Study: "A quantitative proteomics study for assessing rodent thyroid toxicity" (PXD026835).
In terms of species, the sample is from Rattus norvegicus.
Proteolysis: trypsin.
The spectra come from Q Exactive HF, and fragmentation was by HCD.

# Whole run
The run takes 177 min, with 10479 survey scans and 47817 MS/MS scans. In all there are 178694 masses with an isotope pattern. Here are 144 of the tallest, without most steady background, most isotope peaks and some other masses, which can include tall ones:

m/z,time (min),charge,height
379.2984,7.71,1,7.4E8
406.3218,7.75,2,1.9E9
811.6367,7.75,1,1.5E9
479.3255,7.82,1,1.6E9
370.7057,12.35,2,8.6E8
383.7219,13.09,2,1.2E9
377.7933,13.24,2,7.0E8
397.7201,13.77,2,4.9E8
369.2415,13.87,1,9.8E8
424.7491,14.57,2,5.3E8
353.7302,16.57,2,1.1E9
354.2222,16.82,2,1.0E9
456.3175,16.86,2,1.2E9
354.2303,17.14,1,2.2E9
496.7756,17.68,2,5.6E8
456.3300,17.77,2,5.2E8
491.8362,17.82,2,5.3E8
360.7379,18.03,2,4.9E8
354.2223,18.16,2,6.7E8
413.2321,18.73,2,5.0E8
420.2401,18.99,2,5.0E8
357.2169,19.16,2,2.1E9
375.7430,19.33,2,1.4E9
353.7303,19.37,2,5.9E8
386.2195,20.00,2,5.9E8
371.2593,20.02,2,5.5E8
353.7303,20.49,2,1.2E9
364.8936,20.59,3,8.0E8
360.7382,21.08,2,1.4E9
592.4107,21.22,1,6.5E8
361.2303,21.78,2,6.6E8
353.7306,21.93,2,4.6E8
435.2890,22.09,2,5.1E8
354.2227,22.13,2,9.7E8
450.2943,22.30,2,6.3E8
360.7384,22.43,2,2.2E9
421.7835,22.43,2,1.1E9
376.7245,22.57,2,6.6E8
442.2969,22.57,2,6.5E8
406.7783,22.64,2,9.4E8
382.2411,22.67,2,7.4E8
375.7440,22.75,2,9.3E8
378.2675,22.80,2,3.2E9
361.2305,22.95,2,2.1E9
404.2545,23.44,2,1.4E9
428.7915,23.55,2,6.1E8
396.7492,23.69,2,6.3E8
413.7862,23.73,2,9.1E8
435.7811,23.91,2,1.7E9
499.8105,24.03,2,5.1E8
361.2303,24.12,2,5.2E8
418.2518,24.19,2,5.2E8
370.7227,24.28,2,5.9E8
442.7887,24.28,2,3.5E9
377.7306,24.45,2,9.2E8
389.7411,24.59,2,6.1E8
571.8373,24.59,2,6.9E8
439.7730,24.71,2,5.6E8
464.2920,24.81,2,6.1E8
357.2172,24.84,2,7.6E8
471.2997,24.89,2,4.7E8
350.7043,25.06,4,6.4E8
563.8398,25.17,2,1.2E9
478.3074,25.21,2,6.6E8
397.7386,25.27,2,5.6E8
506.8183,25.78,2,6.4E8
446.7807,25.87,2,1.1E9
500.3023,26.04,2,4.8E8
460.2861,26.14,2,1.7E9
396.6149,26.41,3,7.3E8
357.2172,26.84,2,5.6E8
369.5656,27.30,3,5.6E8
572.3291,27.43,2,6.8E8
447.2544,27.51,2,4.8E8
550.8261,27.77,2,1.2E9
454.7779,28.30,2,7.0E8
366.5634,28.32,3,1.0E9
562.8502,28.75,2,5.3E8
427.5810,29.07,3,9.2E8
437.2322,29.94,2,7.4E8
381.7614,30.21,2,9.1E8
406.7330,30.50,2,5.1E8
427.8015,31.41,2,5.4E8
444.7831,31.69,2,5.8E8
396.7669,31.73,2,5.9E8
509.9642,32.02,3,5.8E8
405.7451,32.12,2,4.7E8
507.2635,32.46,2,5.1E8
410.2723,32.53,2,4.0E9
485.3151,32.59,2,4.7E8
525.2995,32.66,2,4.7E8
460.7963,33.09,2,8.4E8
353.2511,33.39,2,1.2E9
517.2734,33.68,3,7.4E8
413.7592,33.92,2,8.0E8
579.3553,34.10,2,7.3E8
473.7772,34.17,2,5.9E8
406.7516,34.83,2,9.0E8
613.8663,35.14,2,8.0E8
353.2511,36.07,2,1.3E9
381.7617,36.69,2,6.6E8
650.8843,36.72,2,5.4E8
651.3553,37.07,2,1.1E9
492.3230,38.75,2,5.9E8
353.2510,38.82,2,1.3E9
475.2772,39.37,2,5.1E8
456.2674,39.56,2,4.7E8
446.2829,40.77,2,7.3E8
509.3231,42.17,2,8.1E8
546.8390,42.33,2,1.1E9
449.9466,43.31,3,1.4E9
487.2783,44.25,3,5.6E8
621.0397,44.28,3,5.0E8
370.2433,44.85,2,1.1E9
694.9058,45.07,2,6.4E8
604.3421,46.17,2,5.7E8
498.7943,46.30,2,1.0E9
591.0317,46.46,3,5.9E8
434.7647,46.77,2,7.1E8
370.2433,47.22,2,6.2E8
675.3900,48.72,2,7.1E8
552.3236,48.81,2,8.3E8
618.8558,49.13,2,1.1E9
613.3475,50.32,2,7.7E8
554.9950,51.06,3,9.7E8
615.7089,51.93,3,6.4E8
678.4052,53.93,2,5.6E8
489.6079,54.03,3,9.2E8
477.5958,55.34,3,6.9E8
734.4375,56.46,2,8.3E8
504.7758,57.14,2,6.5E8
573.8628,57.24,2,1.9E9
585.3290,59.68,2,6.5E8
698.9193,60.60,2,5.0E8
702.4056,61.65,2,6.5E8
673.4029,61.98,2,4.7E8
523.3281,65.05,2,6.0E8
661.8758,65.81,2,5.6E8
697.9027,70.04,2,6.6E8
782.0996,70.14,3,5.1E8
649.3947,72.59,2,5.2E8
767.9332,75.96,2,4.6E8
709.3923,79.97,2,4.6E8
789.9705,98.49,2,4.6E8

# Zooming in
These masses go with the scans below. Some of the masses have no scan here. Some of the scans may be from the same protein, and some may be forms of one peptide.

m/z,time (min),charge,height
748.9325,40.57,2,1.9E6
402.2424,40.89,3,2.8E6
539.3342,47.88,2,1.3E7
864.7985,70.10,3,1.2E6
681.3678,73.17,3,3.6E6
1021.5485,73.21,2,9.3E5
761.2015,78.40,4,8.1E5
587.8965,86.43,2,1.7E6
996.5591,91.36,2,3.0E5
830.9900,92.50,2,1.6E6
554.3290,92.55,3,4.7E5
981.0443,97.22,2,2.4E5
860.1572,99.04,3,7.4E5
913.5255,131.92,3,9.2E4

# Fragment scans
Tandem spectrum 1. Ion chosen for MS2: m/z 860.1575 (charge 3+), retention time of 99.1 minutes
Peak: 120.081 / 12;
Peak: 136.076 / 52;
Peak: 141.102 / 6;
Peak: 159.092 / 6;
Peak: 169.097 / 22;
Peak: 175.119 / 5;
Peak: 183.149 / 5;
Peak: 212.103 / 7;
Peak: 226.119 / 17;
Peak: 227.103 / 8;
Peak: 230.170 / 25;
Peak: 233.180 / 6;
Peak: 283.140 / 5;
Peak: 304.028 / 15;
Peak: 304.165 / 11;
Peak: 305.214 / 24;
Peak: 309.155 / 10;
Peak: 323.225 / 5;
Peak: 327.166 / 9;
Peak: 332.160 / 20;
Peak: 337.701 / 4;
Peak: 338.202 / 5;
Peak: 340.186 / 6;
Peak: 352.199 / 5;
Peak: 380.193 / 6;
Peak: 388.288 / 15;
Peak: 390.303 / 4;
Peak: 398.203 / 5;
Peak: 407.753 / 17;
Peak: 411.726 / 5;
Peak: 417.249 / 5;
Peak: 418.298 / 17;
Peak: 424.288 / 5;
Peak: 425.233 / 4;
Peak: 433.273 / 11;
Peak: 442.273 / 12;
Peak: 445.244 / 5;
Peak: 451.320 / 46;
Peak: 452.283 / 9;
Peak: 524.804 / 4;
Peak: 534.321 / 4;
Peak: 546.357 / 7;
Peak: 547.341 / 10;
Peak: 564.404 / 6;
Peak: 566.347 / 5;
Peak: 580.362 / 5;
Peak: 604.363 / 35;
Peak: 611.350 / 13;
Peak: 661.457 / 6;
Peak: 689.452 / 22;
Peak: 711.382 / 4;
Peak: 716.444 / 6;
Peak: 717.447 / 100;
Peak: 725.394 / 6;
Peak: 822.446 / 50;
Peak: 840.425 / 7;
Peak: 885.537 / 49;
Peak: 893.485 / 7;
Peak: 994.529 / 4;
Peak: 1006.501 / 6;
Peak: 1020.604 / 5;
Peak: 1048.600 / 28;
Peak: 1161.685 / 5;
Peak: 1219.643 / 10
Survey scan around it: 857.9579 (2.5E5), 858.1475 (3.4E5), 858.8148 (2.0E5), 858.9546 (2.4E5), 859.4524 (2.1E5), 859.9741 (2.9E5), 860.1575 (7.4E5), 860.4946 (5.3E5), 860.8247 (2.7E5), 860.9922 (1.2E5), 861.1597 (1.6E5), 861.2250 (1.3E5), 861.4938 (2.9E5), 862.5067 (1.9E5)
Fragment assignments: 451.320 is y1, 611.350 is y2, 725.394 is y3, 822.446 is y4, 411.726 is y4^2, 893.485 is y5, 994.529 is y6, 1219.643 is y8, 418.298 is b1, 547.341 is b2, 604.363 is b3, 717.447 is b4, 885.537 is b6, 1048.600 is b7, 1161.685 is b8, 390.303 is a1, 689.452 is a4, 1020.604 is a7, 141.102 is int PA-28, 169.097 is int PA, 212.103 is int PN, 226.119 is int PQ, 283.140 is int APN, 309.155 is int PQT-18, 327.166 is int PQT, 332.160 is int PAY, 398.203 is int PQTA, 445.244 is int IPAY, 136.076 is imm. Y, 305.214 is intact tag
Peptide call: (+304.21)-LEGIPAYIVVPQTAPNC(+57.02)K(+304.21)
Probability: 0.99
Runners-up: none

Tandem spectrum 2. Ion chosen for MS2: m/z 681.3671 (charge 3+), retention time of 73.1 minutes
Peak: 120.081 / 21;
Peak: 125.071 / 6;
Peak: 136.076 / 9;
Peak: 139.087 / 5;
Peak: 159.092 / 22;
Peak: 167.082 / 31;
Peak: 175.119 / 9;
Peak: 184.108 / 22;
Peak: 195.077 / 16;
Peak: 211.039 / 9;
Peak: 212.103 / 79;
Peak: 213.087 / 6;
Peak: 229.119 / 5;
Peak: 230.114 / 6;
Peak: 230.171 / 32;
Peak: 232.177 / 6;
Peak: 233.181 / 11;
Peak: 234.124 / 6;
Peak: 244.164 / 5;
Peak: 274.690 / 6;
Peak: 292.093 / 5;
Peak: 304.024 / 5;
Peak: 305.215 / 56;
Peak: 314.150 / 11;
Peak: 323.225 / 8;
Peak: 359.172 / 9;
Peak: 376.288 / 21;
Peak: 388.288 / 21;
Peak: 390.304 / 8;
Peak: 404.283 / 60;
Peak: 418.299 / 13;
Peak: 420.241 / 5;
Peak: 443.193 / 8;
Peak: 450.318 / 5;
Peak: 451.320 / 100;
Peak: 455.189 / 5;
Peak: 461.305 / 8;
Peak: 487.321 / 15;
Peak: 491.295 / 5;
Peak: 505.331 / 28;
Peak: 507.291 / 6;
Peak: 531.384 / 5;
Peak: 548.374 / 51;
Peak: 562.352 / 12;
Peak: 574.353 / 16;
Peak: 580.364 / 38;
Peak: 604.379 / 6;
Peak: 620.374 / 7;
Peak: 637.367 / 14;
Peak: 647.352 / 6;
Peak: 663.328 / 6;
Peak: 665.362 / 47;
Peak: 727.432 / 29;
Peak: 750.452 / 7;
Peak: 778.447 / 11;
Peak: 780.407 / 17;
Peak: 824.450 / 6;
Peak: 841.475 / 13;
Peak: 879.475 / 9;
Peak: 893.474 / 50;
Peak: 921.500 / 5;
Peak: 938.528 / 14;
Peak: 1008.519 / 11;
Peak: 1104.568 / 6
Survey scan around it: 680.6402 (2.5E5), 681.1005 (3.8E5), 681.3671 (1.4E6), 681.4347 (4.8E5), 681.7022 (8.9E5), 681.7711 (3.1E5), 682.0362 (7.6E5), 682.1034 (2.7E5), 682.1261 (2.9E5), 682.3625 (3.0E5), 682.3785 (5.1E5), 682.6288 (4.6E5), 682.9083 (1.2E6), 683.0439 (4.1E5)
Fragment assignments: 451.320 is y1, 580.364 is y2, 727.432 is y3, 841.475 is y4, 938.528 is y5, 404.283 is b1, 505.331 is b2, 665.362 is b3, 778.447 is b4, 893.474 is b5, 1104.568 is b7, 562.352 is y2-18, 824.450 is y4-17, 921.500 is y5-17, 487.321 is b2-18, 647.352 is b3-18, 376.288 is a1, 637.367 is a3, 750.452 is a4, 184.108 is int PN-28, 212.103 is int PN, 213.087 is int DP, 229.119 is int ID, 359.172 is int PNF, 120.081 is imm. F, 305.215 is intact tag
Peptide call: (+304.21)-VTC(+57.02)IDPNPNFEK(+304.21)
Probability: 0.99
Runners-up: none

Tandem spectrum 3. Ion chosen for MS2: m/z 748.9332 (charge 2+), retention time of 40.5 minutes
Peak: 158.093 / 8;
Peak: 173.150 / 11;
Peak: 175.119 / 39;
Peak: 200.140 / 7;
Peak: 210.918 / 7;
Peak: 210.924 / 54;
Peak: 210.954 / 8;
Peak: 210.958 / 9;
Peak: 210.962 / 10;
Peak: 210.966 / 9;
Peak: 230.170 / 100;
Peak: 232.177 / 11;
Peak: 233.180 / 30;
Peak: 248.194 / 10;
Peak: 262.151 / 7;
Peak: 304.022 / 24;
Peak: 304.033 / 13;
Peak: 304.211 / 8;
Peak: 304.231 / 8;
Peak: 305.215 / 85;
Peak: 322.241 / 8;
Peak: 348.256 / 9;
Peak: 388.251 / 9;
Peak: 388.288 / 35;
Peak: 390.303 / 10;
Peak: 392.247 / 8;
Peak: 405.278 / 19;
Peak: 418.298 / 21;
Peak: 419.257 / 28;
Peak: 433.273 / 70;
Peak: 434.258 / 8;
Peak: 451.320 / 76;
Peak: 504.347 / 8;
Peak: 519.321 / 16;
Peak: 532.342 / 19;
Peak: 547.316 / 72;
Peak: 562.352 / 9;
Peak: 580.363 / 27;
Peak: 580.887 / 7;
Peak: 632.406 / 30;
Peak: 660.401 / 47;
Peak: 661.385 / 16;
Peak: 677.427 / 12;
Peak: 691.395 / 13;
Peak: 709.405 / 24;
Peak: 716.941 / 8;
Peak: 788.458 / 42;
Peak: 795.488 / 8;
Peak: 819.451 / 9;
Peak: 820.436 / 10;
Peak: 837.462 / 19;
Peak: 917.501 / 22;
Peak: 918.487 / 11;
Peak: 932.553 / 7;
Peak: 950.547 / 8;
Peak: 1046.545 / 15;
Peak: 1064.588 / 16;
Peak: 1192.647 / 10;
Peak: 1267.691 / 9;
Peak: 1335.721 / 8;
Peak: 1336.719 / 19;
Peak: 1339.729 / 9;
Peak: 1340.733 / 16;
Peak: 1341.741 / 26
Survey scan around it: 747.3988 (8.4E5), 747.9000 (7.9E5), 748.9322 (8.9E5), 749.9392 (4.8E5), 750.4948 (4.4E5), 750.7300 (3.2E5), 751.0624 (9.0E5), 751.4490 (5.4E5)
Fragment assignments: 451.320 is y1, 580.363 is y2, 709.405 is y3, 837.462 is y4, 950.547 is y5, 1064.588 is y6, 433.273 is b1, 547.316 is b2, 660.401 is b3, 788.458 is b4, 917.501 is b5, 1046.545 is b6, 562.352 is y2-18, 691.395 is y3-18, 819.451 is y4-18, 820.436 is y4-17, 405.278 is a1, 519.321 is a2, 632.406 is a3, 305.215 is intact tag
Peptide call: (+304.21)-QNLQEEK(+304.21)
Probability: 0.99
Runners-up: none

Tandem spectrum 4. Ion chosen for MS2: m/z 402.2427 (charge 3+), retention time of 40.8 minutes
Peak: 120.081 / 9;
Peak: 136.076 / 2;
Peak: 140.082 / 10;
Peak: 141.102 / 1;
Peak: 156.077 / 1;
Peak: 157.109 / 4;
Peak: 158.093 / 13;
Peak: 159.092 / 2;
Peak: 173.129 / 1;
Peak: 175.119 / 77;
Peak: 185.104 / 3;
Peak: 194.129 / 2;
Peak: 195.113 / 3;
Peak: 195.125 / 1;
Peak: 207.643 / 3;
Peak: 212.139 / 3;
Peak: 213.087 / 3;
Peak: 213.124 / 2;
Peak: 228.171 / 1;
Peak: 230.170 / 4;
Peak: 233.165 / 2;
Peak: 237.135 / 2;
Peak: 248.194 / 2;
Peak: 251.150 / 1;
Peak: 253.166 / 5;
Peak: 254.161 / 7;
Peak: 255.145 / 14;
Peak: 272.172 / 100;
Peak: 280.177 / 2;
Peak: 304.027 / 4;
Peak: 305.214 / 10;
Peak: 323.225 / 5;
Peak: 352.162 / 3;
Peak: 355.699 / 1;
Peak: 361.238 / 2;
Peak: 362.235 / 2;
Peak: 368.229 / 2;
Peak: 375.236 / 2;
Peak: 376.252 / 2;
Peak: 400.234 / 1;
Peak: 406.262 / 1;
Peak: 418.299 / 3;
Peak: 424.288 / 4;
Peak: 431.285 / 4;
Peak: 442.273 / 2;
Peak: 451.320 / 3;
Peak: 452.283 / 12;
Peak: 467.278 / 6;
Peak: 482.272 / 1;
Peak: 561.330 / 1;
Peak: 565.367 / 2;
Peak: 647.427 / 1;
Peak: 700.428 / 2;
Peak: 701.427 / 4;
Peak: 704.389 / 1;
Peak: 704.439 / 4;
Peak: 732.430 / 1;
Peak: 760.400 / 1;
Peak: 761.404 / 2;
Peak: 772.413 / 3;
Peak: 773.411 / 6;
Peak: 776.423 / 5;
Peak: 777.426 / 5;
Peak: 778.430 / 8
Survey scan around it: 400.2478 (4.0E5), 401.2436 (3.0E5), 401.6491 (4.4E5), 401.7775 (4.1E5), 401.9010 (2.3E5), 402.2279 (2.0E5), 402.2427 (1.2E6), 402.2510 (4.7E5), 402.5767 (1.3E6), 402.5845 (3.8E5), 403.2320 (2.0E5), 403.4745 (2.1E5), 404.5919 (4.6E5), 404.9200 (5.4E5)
Fragment assignments: 175.119 is y1, 272.172 is y2, 452.283 is b1, 565.367 is b2, 361.238 is b3^2, 467.278 is b5^2, 157.109 is y1-18, 158.093 is y1-17, 254.161 is y2-18, 255.145 is y2-17, 704.439 is b3-17, 424.288 is a1, 213.087 is int PD, 482.272 is int IRPD, 120.081 is imm. F, 305.214 is intact tag
Peptide call: (+304.21)-FIRPDPR
Probability: 0.90
Runners-up: none

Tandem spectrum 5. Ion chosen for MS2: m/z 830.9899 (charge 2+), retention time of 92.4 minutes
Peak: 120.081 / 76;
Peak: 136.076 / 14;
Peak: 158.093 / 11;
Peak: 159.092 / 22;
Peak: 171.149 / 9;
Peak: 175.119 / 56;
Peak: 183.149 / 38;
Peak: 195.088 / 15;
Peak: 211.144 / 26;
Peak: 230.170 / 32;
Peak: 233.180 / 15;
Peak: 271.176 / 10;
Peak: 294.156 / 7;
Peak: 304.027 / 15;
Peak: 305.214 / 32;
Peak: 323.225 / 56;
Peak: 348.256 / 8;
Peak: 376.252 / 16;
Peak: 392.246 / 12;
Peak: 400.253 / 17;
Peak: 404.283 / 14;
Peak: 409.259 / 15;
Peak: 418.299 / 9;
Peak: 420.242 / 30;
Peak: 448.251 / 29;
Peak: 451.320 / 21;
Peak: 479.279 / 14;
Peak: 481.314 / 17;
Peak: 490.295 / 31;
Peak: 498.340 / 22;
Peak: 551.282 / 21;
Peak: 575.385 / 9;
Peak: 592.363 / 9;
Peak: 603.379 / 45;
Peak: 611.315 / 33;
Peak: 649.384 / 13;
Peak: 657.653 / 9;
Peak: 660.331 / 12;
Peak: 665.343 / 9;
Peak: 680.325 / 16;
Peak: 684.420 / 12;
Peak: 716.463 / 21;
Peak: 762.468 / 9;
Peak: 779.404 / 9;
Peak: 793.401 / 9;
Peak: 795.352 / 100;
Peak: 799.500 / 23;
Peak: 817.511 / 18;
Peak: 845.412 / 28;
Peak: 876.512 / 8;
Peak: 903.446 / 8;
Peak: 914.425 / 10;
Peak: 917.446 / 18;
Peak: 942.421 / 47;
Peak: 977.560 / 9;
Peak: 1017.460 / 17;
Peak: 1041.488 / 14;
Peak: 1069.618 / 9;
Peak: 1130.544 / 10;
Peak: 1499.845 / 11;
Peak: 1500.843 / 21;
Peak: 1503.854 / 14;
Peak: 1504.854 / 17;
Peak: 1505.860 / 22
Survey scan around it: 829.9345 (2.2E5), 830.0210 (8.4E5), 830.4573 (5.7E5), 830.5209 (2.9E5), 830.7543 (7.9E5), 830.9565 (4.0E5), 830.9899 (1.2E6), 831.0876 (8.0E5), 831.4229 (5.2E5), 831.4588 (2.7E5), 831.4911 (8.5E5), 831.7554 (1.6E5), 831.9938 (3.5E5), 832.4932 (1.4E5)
Fragment assignments: 175.119 is y1, 498.340 is y4, 684.420 is y5, 1069.618 is y9, 392.246 is b1, 479.279 is b2, 592.363 is b3, 649.384 is b4, 762.468 is b5, 876.512 is b6, 977.560 is b7, 158.093 is y1-17, 271.176 is y2-17, 481.314 is y4-17, 159.092 is imm. W, 305.214 is intact tag
Peptide call: (+304.21)-SSIGLNTWPIIR
Probability: 0.99
Runners-up: none

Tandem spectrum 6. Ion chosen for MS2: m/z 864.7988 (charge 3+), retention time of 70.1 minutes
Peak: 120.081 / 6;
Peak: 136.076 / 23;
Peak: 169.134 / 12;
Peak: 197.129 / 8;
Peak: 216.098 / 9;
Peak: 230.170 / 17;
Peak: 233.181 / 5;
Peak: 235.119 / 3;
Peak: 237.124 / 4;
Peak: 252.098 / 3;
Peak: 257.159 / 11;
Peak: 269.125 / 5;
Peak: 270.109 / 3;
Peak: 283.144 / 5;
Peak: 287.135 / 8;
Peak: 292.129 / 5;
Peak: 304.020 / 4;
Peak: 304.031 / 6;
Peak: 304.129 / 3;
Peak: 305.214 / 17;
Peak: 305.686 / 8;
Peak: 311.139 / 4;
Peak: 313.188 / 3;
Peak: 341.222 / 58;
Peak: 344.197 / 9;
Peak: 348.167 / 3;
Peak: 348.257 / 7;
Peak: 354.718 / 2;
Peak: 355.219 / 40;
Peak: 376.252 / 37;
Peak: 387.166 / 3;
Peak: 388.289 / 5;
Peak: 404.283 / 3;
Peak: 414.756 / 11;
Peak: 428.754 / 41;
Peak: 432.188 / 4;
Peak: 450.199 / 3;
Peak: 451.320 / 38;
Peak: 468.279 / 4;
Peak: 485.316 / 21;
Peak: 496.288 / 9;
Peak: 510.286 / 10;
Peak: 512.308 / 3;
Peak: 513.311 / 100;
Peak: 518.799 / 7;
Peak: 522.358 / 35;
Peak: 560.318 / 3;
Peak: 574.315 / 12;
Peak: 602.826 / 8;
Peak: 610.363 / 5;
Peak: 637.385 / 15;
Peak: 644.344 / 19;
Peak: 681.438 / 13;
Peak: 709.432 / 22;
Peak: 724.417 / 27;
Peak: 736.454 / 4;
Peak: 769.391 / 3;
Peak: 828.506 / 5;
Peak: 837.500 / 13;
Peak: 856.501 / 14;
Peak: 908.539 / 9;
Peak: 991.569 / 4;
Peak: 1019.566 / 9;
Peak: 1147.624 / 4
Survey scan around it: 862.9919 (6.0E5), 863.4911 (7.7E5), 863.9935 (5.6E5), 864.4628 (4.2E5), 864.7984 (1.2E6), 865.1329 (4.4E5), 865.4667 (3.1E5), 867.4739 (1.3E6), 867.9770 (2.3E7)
Fragment assignments: 451.320 is y1, 522.358 is y2, 637.385 is y3, 724.417 is y4, 837.500 is y5, 908.539 is y6, 518.799 is y7^2, 376.252 is b1, 513.311 is b2, 257.159 is b2^2, 610.363 is b3, 305.686 is b3^2, 709.432 is b4, 355.219 is b4^2, 856.501 is b5, 428.754 is b5^2, 1019.566 is b6, 510.286 is b6^2, 1147.624 is b7, 574.315 is b7^2, 602.826 is b8^2, 644.344 is b9-18^2, 769.391 is b11-18^2, 348.257 is a1, 485.316 is a2, 681.438 is a4, 828.506 is a5, 991.569 is a6, 169.134 is int PV-28, 197.129 is int PV, 216.098 is int SQ, 235.119 is int HP, 269.125 is int QGT-18, 283.144 is int FY-28, 287.135 is int QGT, 292.129 is int YQ, 311.139 is int FY, 313.188 is int QAL, 344.197 is int PVF, 450.199 is int YQGT, 120.081 is imm. F, 136.076 is imm. Y, 305.214 is intact tag
Peptide call: (+304.21)-AHPVFYQGTYSQALSDAK(+304.21) picked at isotope +1
Probability: 0.99
Runners-up: none

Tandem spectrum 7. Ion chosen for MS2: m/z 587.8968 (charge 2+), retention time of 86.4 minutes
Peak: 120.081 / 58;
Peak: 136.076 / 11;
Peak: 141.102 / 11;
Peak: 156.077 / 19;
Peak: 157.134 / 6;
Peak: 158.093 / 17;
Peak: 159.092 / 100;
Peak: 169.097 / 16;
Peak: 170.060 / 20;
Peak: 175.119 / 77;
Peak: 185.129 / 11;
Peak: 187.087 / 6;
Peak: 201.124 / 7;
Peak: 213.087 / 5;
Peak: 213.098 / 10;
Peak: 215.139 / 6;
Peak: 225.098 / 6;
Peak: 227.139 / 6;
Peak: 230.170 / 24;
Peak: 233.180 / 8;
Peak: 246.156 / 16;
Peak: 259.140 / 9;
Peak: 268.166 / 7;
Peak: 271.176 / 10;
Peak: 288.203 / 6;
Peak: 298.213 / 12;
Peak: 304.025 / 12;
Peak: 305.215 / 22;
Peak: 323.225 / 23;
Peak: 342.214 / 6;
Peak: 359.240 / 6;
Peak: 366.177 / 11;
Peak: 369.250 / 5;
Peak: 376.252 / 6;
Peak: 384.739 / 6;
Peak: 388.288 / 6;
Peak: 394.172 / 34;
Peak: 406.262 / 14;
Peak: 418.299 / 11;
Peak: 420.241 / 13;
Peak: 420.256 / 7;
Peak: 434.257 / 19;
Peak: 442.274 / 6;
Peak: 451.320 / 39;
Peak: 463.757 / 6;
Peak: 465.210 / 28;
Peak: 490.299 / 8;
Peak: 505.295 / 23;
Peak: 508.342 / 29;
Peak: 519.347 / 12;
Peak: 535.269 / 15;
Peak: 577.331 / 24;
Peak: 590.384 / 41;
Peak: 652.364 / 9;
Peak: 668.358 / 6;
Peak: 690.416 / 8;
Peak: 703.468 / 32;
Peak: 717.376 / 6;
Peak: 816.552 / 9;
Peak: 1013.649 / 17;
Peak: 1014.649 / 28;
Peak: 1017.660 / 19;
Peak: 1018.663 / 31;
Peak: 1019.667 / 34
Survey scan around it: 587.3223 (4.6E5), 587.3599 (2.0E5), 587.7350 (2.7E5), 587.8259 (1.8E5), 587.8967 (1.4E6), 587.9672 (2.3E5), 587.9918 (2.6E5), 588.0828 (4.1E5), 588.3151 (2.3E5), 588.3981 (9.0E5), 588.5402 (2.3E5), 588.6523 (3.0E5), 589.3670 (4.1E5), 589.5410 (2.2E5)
Fragment assignments: 175.119 is y1, 288.203 is y2, 359.240 is y3, 406.262 is b1, 519.347 is b2, 590.384 is b3, 703.468 is b4, 816.552 is b5, 158.093 is y1-17, 271.176 is y2-17, 342.214 is y3-17, 298.213 is int LAI, 369.250 is int AILA, 305.215 is intact tag
Peptide call: (+304.21)-TLAILALR
Probability: 0.99
Runners-up: none

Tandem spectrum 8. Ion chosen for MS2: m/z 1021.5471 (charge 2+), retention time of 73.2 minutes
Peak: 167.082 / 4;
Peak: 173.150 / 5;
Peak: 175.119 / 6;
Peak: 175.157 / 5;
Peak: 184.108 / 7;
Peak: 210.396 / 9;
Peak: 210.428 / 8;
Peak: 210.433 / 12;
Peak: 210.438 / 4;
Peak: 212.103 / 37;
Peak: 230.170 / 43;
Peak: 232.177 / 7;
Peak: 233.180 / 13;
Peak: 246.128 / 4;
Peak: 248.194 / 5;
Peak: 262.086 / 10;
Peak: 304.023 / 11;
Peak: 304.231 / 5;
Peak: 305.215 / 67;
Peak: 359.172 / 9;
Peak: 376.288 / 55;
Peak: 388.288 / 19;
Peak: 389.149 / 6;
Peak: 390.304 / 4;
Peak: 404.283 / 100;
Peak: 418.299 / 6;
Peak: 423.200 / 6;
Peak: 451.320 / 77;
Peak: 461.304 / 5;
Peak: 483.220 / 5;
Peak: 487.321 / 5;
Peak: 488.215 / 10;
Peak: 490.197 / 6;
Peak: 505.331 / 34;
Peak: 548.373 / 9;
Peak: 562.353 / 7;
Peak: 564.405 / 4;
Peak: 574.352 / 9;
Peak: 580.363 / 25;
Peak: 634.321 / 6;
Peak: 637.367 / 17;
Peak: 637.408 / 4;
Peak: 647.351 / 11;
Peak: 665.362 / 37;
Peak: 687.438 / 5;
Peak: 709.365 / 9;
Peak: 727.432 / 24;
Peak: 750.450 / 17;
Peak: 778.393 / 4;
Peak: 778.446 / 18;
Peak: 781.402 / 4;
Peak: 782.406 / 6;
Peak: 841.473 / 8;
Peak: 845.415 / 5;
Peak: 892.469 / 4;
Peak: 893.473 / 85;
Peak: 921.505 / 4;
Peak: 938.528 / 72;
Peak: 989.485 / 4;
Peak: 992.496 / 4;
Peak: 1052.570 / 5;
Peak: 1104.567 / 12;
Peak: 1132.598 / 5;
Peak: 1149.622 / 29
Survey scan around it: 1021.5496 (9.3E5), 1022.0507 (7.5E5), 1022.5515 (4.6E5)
The same neutral mass as scan 2, in a different charge state and at about the same time. Shared peaks include scan 2's b4, b5, b7, y1, y2, y3, y4 and y5.
Fragment assignments: 451.320 is y1, 580.363 is y2, 727.432 is y3, 841.473 is y4, 938.528 is y5, 1052.570 is y6, 1149.622 is y7, 404.283 is b1, 505.331 is b2, 665.362 is b3, 778.446 is b4, 893.473 is b5, 1104.567 is b7, 562.353 is y2-18, 921.505 is y5-17, 1132.598 is y7-17, 487.321 is b2-18, 647.351 is b3-18, 376.288 is a1, 637.367 is a3, 750.450 is a4, 184.108 is int PN-28, 212.103 is int PN, 262.086 is int TC(+57.02), 359.172 is int PNF, 389.149 is int C(+57.02)ID, 423.200 is int PNPN, 488.215 is int PNFE, 490.197 is int TC(+57.02)ID, 305.215 is intact tag
Peptide call: (+304.21)-VTC(+57.02)IDPNPNFEK(+304.21)
Probability: 0.99
Runners-up: none

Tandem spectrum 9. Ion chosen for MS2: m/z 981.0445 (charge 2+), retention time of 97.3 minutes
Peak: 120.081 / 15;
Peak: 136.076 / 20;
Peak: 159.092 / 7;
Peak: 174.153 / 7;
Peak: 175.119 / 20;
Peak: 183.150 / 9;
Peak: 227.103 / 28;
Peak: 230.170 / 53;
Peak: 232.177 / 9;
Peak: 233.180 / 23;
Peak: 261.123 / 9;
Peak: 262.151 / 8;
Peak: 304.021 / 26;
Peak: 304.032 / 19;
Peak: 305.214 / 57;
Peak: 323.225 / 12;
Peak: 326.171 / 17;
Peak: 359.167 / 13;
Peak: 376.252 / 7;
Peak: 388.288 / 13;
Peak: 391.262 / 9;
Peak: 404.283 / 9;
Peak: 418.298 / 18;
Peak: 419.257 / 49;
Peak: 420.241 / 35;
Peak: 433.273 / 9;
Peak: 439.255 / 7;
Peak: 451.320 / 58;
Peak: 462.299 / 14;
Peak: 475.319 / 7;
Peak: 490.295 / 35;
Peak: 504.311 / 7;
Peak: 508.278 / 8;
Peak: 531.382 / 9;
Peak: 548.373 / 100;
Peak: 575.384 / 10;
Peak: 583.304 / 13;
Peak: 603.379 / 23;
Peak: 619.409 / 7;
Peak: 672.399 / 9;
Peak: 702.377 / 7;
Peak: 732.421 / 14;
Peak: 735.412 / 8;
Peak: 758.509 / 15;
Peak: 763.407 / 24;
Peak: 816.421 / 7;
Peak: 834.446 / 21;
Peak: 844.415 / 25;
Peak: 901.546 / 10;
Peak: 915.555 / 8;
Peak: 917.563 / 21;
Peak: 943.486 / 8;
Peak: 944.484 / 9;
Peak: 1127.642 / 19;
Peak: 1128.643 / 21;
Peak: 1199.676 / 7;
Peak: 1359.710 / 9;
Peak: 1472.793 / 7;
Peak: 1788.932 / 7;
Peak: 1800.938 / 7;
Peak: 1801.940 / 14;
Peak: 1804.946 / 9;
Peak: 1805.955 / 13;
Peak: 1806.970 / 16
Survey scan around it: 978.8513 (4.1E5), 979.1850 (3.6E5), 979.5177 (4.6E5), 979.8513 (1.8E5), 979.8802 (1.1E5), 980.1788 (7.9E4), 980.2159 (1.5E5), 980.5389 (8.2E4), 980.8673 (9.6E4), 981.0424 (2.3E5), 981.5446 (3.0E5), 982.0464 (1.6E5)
Fragment assignments: 175.119 is y1, 262.151 is y2, 901.546 is y8, 1127.642 is y10, 419.257 is b1, 490.295 is b2, 603.379 is b3, 763.407 is b4, 834.446 is b5, 359.167 is y3-17, 391.262 is a1, 462.299 is a2, 575.384 is a3, 735.412 is a4, 326.171 is int PEV, 439.255 is int PEVI, 305.214 is intact tag, 1128.643 is y10 M+1
Peptide call: (+304.21)-NALC(+57.02)APEVISLINSR
Probability: 0.99
Runners-up: none

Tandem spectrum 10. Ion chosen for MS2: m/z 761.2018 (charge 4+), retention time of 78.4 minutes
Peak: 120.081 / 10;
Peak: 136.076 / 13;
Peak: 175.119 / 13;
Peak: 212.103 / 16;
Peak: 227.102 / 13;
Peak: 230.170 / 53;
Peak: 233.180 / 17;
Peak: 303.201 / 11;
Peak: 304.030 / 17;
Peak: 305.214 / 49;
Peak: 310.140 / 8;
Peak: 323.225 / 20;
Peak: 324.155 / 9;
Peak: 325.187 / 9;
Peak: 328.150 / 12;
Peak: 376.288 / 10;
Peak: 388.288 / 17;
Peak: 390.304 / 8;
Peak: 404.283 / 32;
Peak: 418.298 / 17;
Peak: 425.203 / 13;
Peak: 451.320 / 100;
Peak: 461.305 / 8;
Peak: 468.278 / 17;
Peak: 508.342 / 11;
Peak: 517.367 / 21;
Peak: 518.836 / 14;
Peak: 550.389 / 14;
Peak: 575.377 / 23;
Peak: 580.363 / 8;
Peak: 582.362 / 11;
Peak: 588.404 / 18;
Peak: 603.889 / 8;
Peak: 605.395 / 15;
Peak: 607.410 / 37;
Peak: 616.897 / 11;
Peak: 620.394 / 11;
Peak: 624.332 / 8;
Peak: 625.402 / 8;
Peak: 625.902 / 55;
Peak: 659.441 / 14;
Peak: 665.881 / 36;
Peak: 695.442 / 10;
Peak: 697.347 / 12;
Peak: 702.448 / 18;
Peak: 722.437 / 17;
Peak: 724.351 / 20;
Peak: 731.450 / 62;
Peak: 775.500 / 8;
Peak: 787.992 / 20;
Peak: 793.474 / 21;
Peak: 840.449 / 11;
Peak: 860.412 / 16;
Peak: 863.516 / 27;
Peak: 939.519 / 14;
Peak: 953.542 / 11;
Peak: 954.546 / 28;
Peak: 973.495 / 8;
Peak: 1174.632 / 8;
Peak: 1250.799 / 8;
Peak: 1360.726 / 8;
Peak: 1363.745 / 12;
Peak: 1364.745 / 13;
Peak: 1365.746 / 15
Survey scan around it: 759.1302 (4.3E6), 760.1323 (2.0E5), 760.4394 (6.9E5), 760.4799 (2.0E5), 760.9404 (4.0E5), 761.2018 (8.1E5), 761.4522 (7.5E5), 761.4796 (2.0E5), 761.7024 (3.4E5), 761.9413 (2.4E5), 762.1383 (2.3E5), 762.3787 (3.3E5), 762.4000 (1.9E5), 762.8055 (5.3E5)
Fragment assignments: 451.320 is y1, 550.389 is y2, 607.410 is y3, 722.437 is y4, 793.474 is y5, 665.881 is y10^2, 418.298 is b1, 518.836 is b4^2, 575.377 is b5^2, 1250.799 is b6, 625.902 is b6^2, 731.450 is b8^2, 787.992 is b9^2, 616.897 is b6-18^2, 390.304 is a1, 310.140 is int PET-18, 324.155 is int PPE, 325.187 is int PNL, 328.150 is int PET, 425.203 is int PPET, 305.214 is intact tag
Peptide call: (+304.21)-LK(+304.21)GELTPNLHPPETIADGVK(+304.21)
Probability: 0.99
Runners-up: none

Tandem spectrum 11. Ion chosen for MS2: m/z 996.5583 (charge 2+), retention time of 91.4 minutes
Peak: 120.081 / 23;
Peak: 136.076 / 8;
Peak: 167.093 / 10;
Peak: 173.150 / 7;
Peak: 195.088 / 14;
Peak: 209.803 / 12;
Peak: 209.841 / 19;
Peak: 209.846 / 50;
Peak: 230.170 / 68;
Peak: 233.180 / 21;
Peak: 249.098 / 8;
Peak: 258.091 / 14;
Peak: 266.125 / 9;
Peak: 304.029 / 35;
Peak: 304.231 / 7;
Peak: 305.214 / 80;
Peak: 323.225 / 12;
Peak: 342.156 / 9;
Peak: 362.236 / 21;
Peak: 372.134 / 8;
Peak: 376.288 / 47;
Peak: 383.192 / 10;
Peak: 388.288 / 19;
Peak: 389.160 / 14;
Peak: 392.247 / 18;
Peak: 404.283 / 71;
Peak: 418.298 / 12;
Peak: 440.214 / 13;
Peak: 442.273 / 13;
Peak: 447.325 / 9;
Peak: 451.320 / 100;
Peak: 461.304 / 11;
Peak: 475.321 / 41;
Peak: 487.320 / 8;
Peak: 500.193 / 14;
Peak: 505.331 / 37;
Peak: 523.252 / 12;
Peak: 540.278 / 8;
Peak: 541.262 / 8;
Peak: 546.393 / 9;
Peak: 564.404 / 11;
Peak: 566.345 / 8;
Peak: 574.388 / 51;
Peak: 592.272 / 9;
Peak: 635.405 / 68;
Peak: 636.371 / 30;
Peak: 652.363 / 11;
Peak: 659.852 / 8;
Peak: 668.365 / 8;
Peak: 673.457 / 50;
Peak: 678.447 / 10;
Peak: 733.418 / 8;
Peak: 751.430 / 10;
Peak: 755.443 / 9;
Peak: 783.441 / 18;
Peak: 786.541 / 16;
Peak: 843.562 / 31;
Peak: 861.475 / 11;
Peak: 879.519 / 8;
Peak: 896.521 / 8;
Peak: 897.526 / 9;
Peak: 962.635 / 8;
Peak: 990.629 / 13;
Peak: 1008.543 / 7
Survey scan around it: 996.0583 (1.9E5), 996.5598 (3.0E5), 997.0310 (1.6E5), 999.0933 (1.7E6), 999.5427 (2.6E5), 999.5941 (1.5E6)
Fragment assignments: 451.320 is y1, 564.404 is y2, 678.447 is y3, 879.519 is y5, 404.283 is b1, 505.331 is b2, 636.371 is b3, 783.441 is b4, 896.521 is b5, 546.393 is y2-18, 487.320 is b2-18, 376.288 is a1, 755.443 is a4, 120.081 is imm. F, 305.214 is intact tag, 897.526 is b5 M+1
Peptide call: (+304.21)-VTMFLTDSNNIK(+304.21) picked at isotope +1
Probability: 0.85
Runners-up: none

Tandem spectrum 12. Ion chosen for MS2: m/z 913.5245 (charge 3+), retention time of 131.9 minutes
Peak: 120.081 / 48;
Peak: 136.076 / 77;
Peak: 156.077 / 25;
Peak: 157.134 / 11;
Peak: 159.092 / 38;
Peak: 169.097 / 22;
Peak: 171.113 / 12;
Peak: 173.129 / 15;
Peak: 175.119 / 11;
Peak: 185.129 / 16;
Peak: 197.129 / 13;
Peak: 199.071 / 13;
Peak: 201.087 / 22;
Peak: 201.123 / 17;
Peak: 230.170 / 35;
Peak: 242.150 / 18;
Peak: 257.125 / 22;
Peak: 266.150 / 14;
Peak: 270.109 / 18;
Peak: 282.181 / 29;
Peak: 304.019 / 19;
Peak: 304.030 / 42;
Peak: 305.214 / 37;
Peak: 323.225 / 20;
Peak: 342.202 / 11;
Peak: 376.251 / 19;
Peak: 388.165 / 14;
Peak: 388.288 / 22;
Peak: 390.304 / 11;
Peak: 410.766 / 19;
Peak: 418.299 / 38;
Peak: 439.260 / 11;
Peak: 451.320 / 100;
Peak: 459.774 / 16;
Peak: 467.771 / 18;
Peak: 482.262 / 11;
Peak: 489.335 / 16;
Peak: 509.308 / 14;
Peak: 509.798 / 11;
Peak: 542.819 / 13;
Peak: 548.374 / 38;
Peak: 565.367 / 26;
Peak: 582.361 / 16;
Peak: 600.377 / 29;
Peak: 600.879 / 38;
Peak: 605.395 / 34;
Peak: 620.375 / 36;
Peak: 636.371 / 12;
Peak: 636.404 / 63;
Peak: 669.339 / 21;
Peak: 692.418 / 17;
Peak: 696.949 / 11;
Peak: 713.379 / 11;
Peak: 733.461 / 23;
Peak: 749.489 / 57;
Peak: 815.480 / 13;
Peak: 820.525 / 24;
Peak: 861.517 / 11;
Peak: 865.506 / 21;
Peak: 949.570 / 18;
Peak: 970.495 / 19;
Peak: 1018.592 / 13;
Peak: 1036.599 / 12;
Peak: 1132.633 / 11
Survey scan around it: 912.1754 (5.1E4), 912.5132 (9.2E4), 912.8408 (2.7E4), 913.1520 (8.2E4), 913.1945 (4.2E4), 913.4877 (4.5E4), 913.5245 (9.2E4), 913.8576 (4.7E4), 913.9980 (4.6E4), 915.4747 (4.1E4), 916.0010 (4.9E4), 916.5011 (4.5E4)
Fragment assignments: nothing assigned
Peptide call: no confident match

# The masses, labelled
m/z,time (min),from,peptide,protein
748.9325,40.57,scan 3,(+304.21)-QNLQEEK(+304.21),Faf2
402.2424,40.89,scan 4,(+304.21)-FIRPDPR,Faf2
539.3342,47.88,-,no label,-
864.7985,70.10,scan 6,(+304.21)-AHPVFYQGTYSQALSDAK(+304.21) picked at isotope +1,Faf2
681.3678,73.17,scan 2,(+304.21)-VTC(+57.02)IDPNPNFEK(+304.21),Tmt1a
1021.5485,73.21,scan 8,(+304.21)-VTC(+57.02)IDPNPNFEK(+304.21),Tmt1a
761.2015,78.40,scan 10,(+304.21)-LK(+304.21)GELTPNLHPPETIADGVK(+304.21),Srr
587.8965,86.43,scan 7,(+304.21)-TLAILALR,Tmt1a
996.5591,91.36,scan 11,(+304.21)-VTMFLTDSNNIK(+304.21) picked at isotope +1,-
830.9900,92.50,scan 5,(+304.21)-SSIGLNTWPIIR,Srr
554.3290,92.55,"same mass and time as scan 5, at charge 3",(+304.21)-SSIGLNTWPIIR,Srr
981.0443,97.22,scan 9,(+304.21)-NALC(+57.02)APEVISLINSR,Faf2
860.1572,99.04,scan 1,(+304.21)-LEGIPAYIVVPQTAPNC(+57.02)K(+304.21),Srr
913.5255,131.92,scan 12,no label,-

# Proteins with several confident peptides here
- Scans 1, 5 and 10: 3 peptides of Serine racemase (Srr, Q76EQ0). These scans cover residues 97-114 and 222-253 of its 333 residues.
- Scans 2, 7 and 8: 2 peptides of Thiol methyltransferase 1A (Tmt1a, Q3KRE2). These scans cover residues 2-9 and 94-105 of its 252 residues.
- Scans 3, 4, 6 and 9: 4 peptides of FAS-associated factor 2 (Faf2, Q5BK32). These scans cover residues 21-27, 51-68, 92-106 and 238-244 of its 346 residues.